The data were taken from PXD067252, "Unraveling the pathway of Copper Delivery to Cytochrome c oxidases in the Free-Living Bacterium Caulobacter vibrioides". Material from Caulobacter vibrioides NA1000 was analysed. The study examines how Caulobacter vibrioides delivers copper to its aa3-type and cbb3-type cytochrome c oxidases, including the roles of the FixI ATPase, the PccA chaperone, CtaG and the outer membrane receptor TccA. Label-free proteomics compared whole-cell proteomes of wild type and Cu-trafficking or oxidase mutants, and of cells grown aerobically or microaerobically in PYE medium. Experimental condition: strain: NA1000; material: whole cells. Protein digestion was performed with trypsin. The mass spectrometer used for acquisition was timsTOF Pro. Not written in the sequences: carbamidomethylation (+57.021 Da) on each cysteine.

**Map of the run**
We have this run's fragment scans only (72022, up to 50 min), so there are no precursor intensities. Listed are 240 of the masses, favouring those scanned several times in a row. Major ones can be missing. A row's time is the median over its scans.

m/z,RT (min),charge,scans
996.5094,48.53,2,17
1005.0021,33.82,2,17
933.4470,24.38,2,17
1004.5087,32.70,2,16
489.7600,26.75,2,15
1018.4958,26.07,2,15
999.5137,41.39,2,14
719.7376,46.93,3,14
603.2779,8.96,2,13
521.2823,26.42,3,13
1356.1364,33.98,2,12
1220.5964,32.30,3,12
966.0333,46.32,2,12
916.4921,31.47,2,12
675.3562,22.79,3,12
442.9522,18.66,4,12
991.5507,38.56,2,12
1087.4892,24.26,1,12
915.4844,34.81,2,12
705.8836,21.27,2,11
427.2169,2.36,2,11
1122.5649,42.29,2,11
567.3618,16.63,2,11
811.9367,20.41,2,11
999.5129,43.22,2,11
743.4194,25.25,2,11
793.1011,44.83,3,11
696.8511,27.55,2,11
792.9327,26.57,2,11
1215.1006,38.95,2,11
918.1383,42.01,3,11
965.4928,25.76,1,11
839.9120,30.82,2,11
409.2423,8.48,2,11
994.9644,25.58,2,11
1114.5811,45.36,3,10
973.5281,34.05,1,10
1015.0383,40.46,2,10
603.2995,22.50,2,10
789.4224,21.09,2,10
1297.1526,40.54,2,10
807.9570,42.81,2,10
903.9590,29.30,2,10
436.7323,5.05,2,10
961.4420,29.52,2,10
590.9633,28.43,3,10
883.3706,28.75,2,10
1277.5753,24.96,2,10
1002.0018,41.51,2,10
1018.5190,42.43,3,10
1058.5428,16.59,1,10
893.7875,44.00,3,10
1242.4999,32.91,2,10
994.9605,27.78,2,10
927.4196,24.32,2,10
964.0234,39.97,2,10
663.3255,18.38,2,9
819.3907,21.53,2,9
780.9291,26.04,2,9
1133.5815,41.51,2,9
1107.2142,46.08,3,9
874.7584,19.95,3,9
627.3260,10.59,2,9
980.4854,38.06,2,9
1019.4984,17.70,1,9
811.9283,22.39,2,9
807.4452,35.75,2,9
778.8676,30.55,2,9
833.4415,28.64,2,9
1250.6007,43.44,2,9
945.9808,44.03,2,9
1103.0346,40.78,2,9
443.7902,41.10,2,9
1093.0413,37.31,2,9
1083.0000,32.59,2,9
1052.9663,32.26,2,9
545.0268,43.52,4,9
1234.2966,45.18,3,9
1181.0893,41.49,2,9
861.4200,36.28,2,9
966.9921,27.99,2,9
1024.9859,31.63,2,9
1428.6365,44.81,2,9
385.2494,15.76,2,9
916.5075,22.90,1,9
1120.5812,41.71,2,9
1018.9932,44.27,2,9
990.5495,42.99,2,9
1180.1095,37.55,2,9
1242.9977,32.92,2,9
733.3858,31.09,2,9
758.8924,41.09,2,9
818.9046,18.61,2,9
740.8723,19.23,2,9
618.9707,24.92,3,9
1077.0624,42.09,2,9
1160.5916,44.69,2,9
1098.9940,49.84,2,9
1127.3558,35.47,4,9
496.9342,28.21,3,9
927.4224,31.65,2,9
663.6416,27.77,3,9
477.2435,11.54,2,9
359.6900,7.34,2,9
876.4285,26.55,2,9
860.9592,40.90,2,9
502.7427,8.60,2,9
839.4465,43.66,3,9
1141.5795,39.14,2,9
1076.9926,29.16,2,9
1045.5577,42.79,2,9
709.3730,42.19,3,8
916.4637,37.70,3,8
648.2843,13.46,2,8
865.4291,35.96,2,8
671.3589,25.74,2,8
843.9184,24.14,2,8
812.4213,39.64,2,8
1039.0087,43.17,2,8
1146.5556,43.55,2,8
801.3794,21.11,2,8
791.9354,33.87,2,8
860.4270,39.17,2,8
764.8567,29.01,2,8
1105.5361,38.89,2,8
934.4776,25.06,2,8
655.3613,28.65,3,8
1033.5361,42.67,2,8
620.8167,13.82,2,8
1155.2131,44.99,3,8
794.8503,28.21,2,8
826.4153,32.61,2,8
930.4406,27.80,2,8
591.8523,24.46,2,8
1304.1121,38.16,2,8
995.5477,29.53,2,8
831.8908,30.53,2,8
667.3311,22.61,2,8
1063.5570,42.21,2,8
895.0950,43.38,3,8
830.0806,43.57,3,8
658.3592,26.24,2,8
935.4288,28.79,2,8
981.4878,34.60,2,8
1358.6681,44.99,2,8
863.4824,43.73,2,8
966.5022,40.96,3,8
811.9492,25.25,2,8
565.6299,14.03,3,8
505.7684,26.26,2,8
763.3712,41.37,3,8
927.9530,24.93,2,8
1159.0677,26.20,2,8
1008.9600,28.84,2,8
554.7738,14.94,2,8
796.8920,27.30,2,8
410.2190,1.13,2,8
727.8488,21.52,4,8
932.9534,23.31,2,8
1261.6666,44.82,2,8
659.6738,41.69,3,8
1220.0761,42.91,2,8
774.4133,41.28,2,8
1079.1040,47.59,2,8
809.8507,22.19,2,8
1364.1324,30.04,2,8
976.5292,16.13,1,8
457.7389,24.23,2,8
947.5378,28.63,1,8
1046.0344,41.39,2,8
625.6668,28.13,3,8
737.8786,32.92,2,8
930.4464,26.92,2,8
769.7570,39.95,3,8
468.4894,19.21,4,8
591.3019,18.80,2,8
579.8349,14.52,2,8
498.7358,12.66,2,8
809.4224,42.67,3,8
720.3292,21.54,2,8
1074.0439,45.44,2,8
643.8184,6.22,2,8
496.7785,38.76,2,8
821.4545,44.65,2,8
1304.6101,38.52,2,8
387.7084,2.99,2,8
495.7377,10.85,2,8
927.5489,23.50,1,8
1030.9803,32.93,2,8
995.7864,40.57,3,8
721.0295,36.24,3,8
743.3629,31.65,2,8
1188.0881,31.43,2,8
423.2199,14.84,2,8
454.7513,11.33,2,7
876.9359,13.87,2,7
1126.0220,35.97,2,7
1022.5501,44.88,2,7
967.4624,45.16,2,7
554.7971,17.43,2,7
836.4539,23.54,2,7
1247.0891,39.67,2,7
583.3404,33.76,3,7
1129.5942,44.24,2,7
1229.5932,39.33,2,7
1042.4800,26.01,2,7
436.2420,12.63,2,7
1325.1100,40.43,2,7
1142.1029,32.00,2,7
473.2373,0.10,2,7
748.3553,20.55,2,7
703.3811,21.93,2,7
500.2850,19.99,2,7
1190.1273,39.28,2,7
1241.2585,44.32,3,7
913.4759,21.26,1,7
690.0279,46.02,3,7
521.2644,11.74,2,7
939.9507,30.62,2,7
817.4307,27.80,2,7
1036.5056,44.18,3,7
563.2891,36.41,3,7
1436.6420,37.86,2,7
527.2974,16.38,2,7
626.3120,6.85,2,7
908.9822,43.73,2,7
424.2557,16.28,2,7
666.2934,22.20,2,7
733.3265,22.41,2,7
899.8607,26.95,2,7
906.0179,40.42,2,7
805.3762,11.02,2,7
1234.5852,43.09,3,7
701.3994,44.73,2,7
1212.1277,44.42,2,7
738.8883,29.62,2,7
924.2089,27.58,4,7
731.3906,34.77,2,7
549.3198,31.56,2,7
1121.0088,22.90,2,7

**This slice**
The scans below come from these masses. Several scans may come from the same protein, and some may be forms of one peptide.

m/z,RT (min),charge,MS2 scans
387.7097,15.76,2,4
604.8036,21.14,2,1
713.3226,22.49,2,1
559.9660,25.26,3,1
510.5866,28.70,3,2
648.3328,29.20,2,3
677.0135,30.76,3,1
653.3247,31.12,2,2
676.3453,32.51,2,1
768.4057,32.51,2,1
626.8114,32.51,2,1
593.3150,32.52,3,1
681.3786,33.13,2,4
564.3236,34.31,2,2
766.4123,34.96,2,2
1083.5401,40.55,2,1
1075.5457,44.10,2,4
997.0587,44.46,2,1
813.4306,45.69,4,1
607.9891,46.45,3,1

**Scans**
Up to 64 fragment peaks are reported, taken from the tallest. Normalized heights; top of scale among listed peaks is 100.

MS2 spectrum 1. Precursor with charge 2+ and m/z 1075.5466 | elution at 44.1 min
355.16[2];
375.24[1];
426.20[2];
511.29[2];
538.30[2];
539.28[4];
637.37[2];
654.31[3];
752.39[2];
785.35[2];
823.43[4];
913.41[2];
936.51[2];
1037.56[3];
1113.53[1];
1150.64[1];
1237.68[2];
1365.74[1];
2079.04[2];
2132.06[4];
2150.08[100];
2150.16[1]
Assignment: APADAIDMQSLTLADVYVTR
ID confidence: very strong
Next best: n/a
Peak assignments: b4 at 355.16, y3 at 375.24, b5 at 426.20, a6 at 511.29, y4 at 538.30, b6 at 539.28, y5 at 637.37, b7 at 654.31, y6 at 752.39, b8 at 785.35, y7 at 823.43, b9 at 913.41, y8 at 936.51, y9 at 1037.56, b11 at 1113.53, y10 at 1150.64, y11 at 1237.68, y12 at 1365.74, y19 at 2079.04, precursor at 2150.08

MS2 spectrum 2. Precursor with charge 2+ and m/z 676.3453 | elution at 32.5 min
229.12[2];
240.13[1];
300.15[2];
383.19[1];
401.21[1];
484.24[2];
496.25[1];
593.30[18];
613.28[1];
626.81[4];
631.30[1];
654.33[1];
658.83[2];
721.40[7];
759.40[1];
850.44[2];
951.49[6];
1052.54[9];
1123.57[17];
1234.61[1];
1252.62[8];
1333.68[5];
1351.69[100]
Assignment: VEATTEKPGTYR
ID confidence: very strong
Next best: n/a
Peak assignments: b2 at 229.12, b3 at 300.15, b4-H2O at 383.19, b4 at 401.21, b5-H2O at 484.24, y4 at 496.25, y5 at 593.30, b6-H2O at 613.28, y11²⁺ at 626.81, b6 at 631.30, y6 at 721.40, b7 at 759.40, y7 at 850.44, y8 at 951.49, y9 at 1052.54, y10 at 1123.57, y11-H2O at 1234.61, y11 at 1252.62, precursor at 1351.69

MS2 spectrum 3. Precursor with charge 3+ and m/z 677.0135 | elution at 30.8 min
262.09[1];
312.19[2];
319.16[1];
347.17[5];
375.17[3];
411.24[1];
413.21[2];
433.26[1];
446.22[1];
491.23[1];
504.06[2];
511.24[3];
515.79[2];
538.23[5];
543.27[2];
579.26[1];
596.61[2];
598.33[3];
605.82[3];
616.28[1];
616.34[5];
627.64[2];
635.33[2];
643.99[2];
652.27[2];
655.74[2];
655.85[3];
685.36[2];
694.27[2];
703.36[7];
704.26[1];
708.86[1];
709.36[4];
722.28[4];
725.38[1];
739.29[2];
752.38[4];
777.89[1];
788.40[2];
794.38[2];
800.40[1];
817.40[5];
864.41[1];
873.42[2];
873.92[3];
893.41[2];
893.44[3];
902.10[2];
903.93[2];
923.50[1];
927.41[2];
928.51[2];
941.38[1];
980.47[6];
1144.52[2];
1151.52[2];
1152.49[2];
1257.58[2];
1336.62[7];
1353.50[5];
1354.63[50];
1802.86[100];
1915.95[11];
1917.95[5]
Assignment: LIGGNASEQEITEAGLDRR
ID confidence: strong
Next best: n/a
Peak assignments: y9²⁺ at 515.79, y11-H2O²⁺ at 635.33, y12²⁺ at 708.86, y13²⁺ at 752.38, y16-H2O²⁺ at 864.41, y16²⁺ at 873.42, y16²⁺ 13C at 873.92, y17-NH3²⁺ at 893.41, y17 at 1802.86, y18 at 1915.95

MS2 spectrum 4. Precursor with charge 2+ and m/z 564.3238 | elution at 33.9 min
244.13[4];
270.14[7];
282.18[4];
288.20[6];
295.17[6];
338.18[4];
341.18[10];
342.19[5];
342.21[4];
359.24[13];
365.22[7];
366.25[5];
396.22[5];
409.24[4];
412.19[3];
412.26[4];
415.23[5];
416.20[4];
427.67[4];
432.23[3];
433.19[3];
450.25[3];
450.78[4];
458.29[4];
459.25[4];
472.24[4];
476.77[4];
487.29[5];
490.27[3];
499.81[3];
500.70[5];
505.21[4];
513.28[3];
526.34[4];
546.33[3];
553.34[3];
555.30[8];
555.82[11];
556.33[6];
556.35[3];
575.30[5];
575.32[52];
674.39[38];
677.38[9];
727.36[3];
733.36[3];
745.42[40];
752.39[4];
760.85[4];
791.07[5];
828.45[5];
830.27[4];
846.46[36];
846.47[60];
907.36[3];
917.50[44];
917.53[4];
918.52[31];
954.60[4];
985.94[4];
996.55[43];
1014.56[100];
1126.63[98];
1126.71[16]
Assignment: LPATAVTDALR
ID confidence: very strong
Next best: n/a
Peak assignments: int ATA at 244.13, int PAT at 270.14, b3 at 282.18, y2 at 288.20, int PATA at 341.18, y3 at 359.24, b4-H2O at 365.22, y9-H2O²⁺ at 450.25, y9²⁺ at 459.25, b6 at 553.34, precursor-NH3²⁺ at 555.82, y5 at 575.32, y6 at 674.39, y7 at 745.42, y8-H2O at 828.45, y8 at 846.47, y9 at 917.50, y10-H2O at 996.55, y10 at 1014.56

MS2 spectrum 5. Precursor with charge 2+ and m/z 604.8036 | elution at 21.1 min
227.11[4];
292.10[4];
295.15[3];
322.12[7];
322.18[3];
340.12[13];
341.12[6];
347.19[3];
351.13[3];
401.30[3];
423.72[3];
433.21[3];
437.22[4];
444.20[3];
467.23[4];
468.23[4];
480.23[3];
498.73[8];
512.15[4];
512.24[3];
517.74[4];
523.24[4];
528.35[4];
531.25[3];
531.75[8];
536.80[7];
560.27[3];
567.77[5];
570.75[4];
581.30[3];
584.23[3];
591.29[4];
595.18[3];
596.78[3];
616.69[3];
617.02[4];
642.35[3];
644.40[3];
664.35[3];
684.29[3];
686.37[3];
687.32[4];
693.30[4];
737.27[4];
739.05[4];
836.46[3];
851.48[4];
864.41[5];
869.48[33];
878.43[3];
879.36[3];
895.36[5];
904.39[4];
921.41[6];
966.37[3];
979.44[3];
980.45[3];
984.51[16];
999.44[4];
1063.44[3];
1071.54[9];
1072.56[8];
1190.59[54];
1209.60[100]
Assignment: HSDPEGNALLR
ID confidence: very strong
Next best: n/a
Peak assignments: b3-H2O at 322.12, b3 at 340.12, y8-H2O at 851.48, y8 at 869.48, b9 at 921.41, y9 at 984.51, y10 at 1071.54

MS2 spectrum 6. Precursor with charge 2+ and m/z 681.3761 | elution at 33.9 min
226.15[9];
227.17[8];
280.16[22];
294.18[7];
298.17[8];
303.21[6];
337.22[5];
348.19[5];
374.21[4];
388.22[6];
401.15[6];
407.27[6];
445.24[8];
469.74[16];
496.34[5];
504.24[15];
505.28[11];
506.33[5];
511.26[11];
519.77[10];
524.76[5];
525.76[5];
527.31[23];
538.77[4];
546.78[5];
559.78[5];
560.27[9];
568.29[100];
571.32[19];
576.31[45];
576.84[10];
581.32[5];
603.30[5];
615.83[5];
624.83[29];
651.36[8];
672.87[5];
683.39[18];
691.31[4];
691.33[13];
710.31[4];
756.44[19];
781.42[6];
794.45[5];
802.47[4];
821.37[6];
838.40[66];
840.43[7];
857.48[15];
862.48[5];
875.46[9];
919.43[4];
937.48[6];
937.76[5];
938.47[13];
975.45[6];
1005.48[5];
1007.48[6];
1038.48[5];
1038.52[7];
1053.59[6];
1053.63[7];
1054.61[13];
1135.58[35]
Assignment: LLPTVFDASDRK
ID confidence: very strong
Next best: n/a
Peak assignments: b2 at 227.17, int PTV-H2O at 280.16, int PTV at 298.17, int TVF at 348.19, y4 at 505.28, b5-H2O at 506.33, y9-NH3²⁺ at 511.26, y9²⁺ at 519.77, y10-NH3²⁺ at 559.78, y10²⁺ at 568.29, y5 at 576.31, y11-H2O²⁺ at 615.83, y11²⁺ at 624.83, y6 at 691.33, y7-NH3 at 821.37, y7 at 838.40, b8 at 857.48, y8 at 937.48, y9 at 1038.52, y10 at 1135.58

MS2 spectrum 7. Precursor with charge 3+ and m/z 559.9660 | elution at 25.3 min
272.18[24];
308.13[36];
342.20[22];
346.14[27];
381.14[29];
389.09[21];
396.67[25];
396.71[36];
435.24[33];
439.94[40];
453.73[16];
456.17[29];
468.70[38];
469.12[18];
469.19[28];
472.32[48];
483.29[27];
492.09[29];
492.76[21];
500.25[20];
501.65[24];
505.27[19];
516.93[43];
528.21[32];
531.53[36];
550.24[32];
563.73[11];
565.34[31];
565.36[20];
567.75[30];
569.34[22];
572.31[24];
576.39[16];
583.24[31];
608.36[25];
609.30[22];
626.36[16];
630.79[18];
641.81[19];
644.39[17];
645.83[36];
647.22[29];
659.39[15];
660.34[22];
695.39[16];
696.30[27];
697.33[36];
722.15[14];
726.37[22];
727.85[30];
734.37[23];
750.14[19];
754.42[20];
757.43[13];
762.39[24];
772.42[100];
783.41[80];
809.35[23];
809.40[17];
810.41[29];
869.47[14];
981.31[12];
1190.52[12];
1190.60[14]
Assignment: ILDKHSDPEGNALLR
ID confidence: strong
Next best: n/a
Peak assignments: b3 at 342.20, y8²⁺ at 435.24, b8²⁺ at 453.73, y4 at 472.32, y9²⁺ at 492.76, y5-NH3 at 569.34, y6-NH3 at 626.36, b12-NH3²⁺ at 630.79, y12-NH3²⁺ at 660.34, y13²⁺ at 726.37, y7-H2O at 754.42, y7 at 772.42, b7 at 809.40, y8 at 869.47, y11-H2O at 1190.60

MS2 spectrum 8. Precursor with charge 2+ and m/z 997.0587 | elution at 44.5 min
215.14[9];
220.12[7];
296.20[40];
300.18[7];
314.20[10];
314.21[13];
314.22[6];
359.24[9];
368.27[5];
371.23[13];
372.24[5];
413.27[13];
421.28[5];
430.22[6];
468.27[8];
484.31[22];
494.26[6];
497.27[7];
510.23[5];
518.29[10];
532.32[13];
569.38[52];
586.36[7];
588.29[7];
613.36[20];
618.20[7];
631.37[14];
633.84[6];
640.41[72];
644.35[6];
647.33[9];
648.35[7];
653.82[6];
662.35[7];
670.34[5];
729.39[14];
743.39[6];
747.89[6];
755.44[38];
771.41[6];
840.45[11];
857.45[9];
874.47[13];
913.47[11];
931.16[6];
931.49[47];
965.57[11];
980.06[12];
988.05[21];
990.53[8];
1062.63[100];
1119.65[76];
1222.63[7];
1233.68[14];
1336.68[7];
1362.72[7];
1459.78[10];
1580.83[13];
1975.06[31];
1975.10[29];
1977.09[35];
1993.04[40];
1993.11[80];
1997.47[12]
Assignment: ITVVAFENGPPIDAPIAIR
ID confidence: very strong
Next best: n/a
Peak assignments: b2 at 215.14, b3-H2O at 296.20, b3 at 314.21, y3 at 359.24, int TVVA at 371.23, b4 at 413.27, b5 at 484.31, int PPIDA at 494.26, y5 at 569.38, b6-H2O at 613.36, b6 at 631.37, y6 at 640.41, y7 at 755.44, y16²⁺ at 840.45, b8-NH3 at 857.45, b8 at 874.47, b9-H2O at 913.47, b9 at 931.49, y9 at 965.57, precursor-H2O²⁺ at 988.05, y10 at 1062.63, y11 at 1119.65, y12 at 1233.68, b13-NH3 at 1336.68, y13 at 1362.72, y15 at 1580.83, precursor at 1993.11

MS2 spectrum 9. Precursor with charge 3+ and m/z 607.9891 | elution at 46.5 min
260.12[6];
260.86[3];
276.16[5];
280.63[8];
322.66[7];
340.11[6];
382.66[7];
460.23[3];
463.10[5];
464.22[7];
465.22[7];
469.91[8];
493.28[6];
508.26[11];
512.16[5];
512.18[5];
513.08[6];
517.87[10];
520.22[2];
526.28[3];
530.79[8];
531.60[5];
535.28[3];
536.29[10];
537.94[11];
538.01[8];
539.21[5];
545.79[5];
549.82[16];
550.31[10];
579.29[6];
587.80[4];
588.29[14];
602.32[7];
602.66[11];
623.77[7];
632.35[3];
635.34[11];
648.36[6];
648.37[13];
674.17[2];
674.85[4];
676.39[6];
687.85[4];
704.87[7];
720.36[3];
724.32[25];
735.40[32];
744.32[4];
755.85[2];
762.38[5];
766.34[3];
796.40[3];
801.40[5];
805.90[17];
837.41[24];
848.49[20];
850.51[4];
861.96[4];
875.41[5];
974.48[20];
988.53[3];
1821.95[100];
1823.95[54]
Assignment: LVSDHGDLHLSISATTR
ID confidence: very strong
Next best: n/a
Peak assignments: int SAT at 260.12, y2 at 276.16, y9²⁺ at 493.28, y14³⁺ at 508.26, y5 at 535.28, y10²⁺ at 549.82, b11²⁺ at 587.80, precursor-NH3³⁺ at 602.32, precursor-NH3³⁺ 13C at 602.66, b12-H2O²⁺ at 635.34, y6 at 648.37, b13²⁺ at 687.85, b7 at 724.32, y7 at 735.40, y15-H2O²⁺ at 796.40, b8 at 837.41, y8 at 848.49, b9 at 974.48, precursor at 1821.95

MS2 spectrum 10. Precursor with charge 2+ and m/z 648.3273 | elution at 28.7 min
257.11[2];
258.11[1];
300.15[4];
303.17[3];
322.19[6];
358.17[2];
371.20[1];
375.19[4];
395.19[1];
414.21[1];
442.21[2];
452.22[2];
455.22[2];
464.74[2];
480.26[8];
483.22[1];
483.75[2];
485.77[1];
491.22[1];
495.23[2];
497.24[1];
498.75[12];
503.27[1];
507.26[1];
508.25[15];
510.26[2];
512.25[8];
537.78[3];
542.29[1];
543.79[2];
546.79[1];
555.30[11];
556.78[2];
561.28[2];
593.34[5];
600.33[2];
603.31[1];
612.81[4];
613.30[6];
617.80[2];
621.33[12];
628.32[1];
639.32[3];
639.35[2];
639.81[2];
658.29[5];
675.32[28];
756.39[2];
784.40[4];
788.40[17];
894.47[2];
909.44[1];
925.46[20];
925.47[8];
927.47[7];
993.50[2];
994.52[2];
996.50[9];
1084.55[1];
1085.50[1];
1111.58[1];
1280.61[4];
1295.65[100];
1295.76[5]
Assignment: ADLAHIYHAER
ID confidence: very strong
Next best: n/a
Peak assignments: b3 at 300.15, int LAH at 322.19, y3-NH3 at 358.17, b4 at 371.20, y3 at 375.19, int HIY at 414.21, b8-H2O²⁺ at 452.22, a5 at 480.26, y4-NH3 at 495.23, y8²⁺ at 498.75, b5 at 508.25, y4 at 512.25, y9-NH3²⁺ at 546.79, y9²⁺ at 555.30, b10²⁺ at 561.28, a6 at 593.34, y10²⁺ at 612.81, b6 at 621.33, precursor-H2O²⁺ at 639.32, precursor-NH3²⁺ at 639.81, y5-NH3 at 658.29, y5 at 675.32, b7 at 784.40, y6 at 788.40, y7 at 925.46, y8 at 996.50, precursor at 1295.65

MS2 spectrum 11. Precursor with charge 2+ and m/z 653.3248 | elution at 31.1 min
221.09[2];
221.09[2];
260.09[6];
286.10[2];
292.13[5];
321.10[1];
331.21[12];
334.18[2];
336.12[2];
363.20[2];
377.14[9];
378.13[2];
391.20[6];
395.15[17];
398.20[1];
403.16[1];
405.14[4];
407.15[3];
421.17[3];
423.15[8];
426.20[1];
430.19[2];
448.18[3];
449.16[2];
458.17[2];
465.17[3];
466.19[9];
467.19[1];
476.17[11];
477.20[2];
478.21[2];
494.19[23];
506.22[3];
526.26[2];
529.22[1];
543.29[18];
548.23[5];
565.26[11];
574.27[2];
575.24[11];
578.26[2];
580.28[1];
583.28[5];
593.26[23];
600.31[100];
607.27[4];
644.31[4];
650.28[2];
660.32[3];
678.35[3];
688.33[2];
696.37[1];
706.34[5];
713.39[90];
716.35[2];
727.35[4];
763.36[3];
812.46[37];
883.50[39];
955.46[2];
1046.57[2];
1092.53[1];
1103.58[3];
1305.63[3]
Assignment: SDGYAVIGPDGVR
ID confidence: very strong
Next best: n/a
Peak assignments: int GY at 221.09, b3 at 260.09, int GYA at 292.13, y3 at 331.21, int YAV at 334.18, int DGY at 336.12, int GYAV at 391.20, a4 at 395.15, b4-H2O at 405.14, int DGYA at 407.15, b4 at 423.15, a5 at 466.19, b5-H2O at 476.17, b5 at 494.19, y5-NH3 at 526.26, y5 at 543.29, a6 at 565.26, b6-H2O at 575.24, y6-NH3 at 583.28, b6 at 593.26, y6 at 600.31, a7 at 678.35, b7-H2O at 688.33, y7-NH3 at 696.37, b7 at 706.34, y7 at 713.39, b8 at 763.36, y8 at 812.46, y9 at 883.50, y10 at 1046.57, y11 at 1103.58

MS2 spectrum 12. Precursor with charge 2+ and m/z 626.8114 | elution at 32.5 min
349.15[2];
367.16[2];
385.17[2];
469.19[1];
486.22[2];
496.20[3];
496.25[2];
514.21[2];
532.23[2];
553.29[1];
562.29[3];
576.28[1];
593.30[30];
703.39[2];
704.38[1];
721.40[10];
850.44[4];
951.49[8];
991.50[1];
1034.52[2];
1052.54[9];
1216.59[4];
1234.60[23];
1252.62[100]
Relative to scan 2, this peptide measures about 99.07 Da lighter. The peaks in common include scan 2's y4, y5, y6, y7, y8 and y9. Shifted by that mass: scan 2's b6 to 532.23 (b5 here).
Assignment: EATTEKPGTYR
ID confidence: very strong
Next best: n/a
Peak assignments: b4-H2O at 385.17, y4 at 496.25, b5-H2O at 514.21, b5 at 532.23, y10-H2O²⁺ at 553.29, y10²⁺ at 562.29, y5-NH3 at 576.28, y5 at 593.30, y6-H2O at 703.39, y6-NH3 at 704.38, y6 at 721.40, y7 at 850.44, y8 at 951.49, y9-H2O at 1034.52, y9 at 1052.54, precursor at 1252.62

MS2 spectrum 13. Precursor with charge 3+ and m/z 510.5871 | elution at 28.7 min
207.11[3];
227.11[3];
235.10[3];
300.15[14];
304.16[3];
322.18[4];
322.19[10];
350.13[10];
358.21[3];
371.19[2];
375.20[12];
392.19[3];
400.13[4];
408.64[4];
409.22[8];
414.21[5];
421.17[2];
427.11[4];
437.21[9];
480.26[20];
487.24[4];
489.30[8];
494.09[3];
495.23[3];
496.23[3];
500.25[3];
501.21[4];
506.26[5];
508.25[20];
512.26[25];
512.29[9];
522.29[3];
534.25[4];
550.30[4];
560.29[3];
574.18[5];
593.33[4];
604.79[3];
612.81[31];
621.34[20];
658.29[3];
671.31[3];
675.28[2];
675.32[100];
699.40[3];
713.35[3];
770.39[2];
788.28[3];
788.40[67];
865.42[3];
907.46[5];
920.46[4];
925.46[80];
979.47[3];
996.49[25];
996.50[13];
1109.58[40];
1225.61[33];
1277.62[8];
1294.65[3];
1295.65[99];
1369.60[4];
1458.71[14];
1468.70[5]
Compared with scan 10, this peptide measures about 234.10 Da heavier. Shared peaks include that scan's y3, y4, y5, y6, y7, y8 and y10²⁺. Moved by the same mass: scan 10's b3 to 534.25 (b5 here).
Assignment: AYADLAHIYHAER
ID confidence: very strong
Next best: n/a
Peak assignments: a2 at 207.11, b2 at 235.10, int ADL at 300.15, y2 at 304.16, int LAH at 322.19, int YAD at 350.13, int ADLA at 371.19, y3 at 375.20, int HIY at 414.21, b4 at 421.17, int DLAH at 437.21, y4-NH3 at 495.23, int YHAE at 501.21, a5 at 506.26, y4 at 512.26, b5 at 534.25, b11-H2O²⁺ at 604.79, y10²⁺ at 612.81, y5-NH3 at 658.29, y5 at 675.32, y6-H2O at 770.39, y6 at 788.40, y7-H2O at 907.46, y7 at 925.46, y8-NH3 at 979.47, y8 at 996.50, y9 at 1109.58, y11-H2O at 1277.62, y11 at 1295.65, y12 at 1458.71

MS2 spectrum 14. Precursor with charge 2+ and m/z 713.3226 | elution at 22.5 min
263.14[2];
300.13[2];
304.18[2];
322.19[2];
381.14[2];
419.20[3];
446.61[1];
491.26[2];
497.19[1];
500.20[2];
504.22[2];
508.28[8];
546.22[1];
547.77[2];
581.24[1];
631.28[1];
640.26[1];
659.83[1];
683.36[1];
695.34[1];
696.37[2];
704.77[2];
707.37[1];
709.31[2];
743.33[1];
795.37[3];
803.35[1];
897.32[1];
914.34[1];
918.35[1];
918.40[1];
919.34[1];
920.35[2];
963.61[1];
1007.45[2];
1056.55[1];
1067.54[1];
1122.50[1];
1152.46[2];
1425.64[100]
Assignment: FRDPDGDDYAVR
ID confidence: very strong
Next best: n/a
Peak assignments: b2 at 304.18, b3 at 419.20, y4-NH3 at 491.26, y9²⁺ at 504.22, y4 at 508.28, b5 at 631.28, y7 at 795.37, b7 at 803.35, b8 at 918.35, y9 at 1007.45, b10 at 1152.46, precursor at 1425.64

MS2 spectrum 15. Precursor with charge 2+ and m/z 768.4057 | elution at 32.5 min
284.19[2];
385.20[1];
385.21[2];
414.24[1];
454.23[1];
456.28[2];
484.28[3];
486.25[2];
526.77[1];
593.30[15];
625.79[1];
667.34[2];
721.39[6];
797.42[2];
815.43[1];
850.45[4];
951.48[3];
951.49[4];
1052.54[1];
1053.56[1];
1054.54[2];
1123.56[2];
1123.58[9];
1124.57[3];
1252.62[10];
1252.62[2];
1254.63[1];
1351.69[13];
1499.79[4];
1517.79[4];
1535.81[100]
Against scan 2, the neutral mass is about 184.12 Da heavier. The peaks in common include scan 2's y5, y6, y7, y8, y9, y10 and y11. Shifted by that mass: that scan's b3 to 484.28 (b5 here).
Assignment: ALVEATTEKPGTYR
ID confidence: very strong
Next best: n/a
Peak assignments: b3 at 284.19, a5 at 456.28, b5 at 484.28, y9²⁺ at 526.77, y5 at 593.30, y12-H2O²⁺ at 667.34, y6 at 721.39, y7 at 850.45, y8 at 951.49, y9 at 1052.54, y10 at 1123.58, y11 at 1252.62, y12 at 1351.69, precursor at 1535.81

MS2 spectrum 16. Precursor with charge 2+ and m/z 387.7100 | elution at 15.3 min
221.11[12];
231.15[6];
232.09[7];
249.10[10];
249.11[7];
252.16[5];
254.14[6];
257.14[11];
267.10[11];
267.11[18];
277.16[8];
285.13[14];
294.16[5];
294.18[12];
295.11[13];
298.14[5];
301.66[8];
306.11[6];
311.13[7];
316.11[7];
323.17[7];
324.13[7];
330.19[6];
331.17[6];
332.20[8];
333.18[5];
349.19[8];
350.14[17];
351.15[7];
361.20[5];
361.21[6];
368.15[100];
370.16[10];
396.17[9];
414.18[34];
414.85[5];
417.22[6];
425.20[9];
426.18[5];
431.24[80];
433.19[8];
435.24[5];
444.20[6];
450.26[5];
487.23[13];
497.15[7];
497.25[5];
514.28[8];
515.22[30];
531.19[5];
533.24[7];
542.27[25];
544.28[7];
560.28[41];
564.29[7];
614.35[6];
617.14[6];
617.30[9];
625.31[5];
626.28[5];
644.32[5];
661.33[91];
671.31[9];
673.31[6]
Assignment: unidentified

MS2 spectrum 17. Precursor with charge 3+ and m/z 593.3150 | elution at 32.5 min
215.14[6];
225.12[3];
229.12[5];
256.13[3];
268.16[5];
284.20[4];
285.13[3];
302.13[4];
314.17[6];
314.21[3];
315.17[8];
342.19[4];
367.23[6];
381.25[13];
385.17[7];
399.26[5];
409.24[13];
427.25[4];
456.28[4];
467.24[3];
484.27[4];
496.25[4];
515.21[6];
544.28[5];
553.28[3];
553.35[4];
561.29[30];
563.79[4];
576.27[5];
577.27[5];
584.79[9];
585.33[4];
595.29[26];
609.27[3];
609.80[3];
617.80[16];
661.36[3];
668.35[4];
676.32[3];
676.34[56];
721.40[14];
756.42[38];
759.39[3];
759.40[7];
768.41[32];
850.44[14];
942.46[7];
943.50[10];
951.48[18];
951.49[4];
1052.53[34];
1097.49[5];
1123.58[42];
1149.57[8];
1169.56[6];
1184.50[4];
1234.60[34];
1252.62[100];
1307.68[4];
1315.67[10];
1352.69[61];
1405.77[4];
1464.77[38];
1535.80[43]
Compared with scan 15, this peptide measures about 242.13 Da heavier. Recurring here: scan 15's y6, y7, y8, y9, y10 and y11.
Assignment: ELALVEATTEKPGTYR
ID confidence: very strong
Next best: n/a
Peak assignments: a2 at 215.14, b2-H2O at 225.12, int VE at 229.12, int PGT at 256.13, int ALV at 284.20, int EAT at 302.13, b3 at 314.17, a4 at 399.26, b4-H2O at 409.24, b4 at 427.25, y8-H2O²⁺ at 467.24, y4 at 496.25, y10-H2O²⁺ at 553.28, y5-NH3 at 576.27, y11-H2O²⁺ at 617.80, y12²⁺ at 676.34, y6 at 721.40, y14-H2O²⁺ at 759.40, y14²⁺ at 768.41, y7 at 850.44, y8 at 951.49, y9 at 1052.53, y10 at 1123.58, y11-H2O at 1234.60, y11 at 1252.62, y13 at 1464.77, y14 at 1535.80

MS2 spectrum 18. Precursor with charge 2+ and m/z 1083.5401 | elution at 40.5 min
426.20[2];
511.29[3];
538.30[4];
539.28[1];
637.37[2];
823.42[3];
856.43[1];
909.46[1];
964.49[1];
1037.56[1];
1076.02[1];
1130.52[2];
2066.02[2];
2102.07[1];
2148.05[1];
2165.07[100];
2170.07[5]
Relative to scan 1, this peptide measures about 15.99 Da heavier. Recurring here: scan 1's b5, b6, y4, y5, y7 and y9.
Assignment: APADAIDM(ox)QSLTLADVYVTR
ID confidence: strong
Next best: n/a
Peak assignments: b5 at 426.20, a6 at 511.29, y4 at 538.30, b6 at 539.28, y5 at 637.37, y7 at 823.42, y9 at 1037.56

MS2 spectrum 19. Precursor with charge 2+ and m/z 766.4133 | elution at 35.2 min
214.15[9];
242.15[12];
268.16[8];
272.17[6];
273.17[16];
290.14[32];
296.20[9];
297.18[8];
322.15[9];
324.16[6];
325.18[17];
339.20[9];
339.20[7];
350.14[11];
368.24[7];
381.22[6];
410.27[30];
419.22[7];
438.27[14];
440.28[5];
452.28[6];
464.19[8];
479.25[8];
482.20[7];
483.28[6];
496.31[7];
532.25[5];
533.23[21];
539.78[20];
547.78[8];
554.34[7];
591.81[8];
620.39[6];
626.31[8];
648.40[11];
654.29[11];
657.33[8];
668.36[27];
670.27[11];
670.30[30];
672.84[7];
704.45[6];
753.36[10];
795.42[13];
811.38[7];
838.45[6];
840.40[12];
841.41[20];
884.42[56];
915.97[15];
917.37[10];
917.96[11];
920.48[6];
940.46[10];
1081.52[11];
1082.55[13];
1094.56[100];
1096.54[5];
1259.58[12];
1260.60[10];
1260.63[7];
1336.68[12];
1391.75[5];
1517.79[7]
Assignment: PVAGLPITLHGADDR
ID confidence: very strong
Next best: n/a
Peak assignments: int AGL at 242.15, b3 at 268.16, y2 at 290.14, b4 at 325.18, a5 at 410.27, b5 at 438.27, y5 at 533.23, y10²⁺ at 547.78, b7 at 648.40, y13²⁺ at 668.36, y6 at 670.30, y8 at 884.42, y10 at 1094.56

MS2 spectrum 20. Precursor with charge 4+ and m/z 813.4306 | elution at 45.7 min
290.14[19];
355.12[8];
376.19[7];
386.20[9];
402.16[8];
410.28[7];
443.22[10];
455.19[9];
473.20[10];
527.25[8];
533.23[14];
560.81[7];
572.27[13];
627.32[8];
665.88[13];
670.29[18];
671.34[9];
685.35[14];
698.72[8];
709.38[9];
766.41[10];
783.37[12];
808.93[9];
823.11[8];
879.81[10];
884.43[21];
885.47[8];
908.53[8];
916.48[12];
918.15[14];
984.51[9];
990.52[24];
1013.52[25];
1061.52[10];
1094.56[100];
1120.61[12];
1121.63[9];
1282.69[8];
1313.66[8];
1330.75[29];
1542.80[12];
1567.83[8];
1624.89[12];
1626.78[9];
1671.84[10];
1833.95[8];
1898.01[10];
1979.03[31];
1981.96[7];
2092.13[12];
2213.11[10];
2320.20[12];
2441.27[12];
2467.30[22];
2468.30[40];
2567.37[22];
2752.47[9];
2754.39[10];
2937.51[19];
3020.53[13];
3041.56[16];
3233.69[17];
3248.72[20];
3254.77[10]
Relative to scan 19, the neutral mass is about 1718.88 Da heavier. Shared peaks include that scan's y2, y5, y6, y8 and y10.
Assignment: IVTGQDAVFEVLFDGKPVAGLPITLHGADDR
ID confidence: very strong
Next best: n/a
Peak assignments: y2 at 290.14, int VFE at 376.19, int VTGQ at 386.20, int TGQD at 402.16, y5 at 533.23, y6 at 670.29, b7 at 685.35, y14-NH3²⁺ at 709.38, y15²⁺ at 766.41, y7 at 783.37, precursor-H2O⁴⁺ at 808.93, y23³⁺ at 823.11, y25³⁺ at 879.81, y8 at 884.43, y18²⁺ at 916.48, y26³⁺ at 918.15, y29³⁺ at 1013.52, y10 at 1094.56, b25-NH3²⁺ at 1282.69, b18-H2O at 1898.01, y19 at 1979.03, y20 at 2092.13, y22 at 2320.20, y23 at 2467.30, b24 at 2468.30, y26 at 2752.47, y28 at 2937.51, y29-H2O at 3020.53

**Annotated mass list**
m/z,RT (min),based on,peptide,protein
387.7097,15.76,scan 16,unlabelled,-
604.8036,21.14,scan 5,HSDPEGNALLR,acrB5
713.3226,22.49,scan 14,FRDPDGDDYAVR,acrB5
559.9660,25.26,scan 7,ILDKHSDPEGNALLR,acrB5
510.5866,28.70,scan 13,AYADLAHIYHAER,gmk
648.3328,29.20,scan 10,ADLAHIYHAER,gmk
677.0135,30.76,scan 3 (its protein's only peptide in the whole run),LIGGNASEQEITEAGLDRR,pulE (rests on one peptide)
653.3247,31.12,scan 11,SDGYAVIGPDGVR,"ABC transporter, periplasmic component (A0A0H3C9E9)"
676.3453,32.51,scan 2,VEATTEKPGTYR,"ABC transporter, periplasmic component (A0A0H3C9E9)"
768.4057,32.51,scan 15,ALVEATTEKPGTYR,"ABC transporter, periplasmic component (A0A0H3C9E9)"
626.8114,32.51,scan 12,EATTEKPGTYR,"ABC transporter, periplasmic component (A0A0H3C9E9)"
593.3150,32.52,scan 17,ELALVEATTEKPGTYR,"ABC transporter, periplasmic component (A0A0H3C9E9)"
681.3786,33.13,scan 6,LLPTVFDASDRK,"ABC transporter, periplasmic component (A0A0H3C9E9)"
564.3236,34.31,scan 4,LPATAVTDALR,acrB5
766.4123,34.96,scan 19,PVAGLPITLHGADDR,"ABC transporter, periplasmic component (A0A0H3C9E9)"
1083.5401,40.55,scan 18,APADAIDM(ox)QSLTLADVYVTR,"ABC transporter, periplasmic component (A0A0H3C9E9)"
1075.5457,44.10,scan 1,APADAIDMQSLTLADVYVTR,"ABC transporter, periplasmic component (A0A0H3C9E9)"
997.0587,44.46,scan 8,ITVVAFENGPPIDAPIAIR,acrB5
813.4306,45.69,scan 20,IVTGQDAVFEVLFDGKPVAGLPITLHGADDR,"ABC transporter, periplasmic component (A0A0H3C9E9)"
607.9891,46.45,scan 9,LVSDHGDLHLSISATTR,gmk

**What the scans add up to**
- Scans 1, 2, 6, 11, 12, 15, 17, 18, 19 and 20: 9 peptides of ABC transporter, periplasmic component (CCNA_02275, A0A0H3C9E9). These scans cover residues 30-41, 62-74, 84-99, 127-146 and 172-202 of its 261 residues.
- Scans 4, 5, 7, 8 and 14: 5 peptides of Cation/multidrug efflux pump acrB5 (acrB5, A0A0H3CCP7). These scans cover residues 199-209, 487-501, 649-667 and 742-753 of its 1022 residues.
- Scans 9, 10 and 13: 3 peptides of Guanylate kinase (gmk, Q9A7N9). These scans cover residues 30-46 and 180-192 of its 213 residues.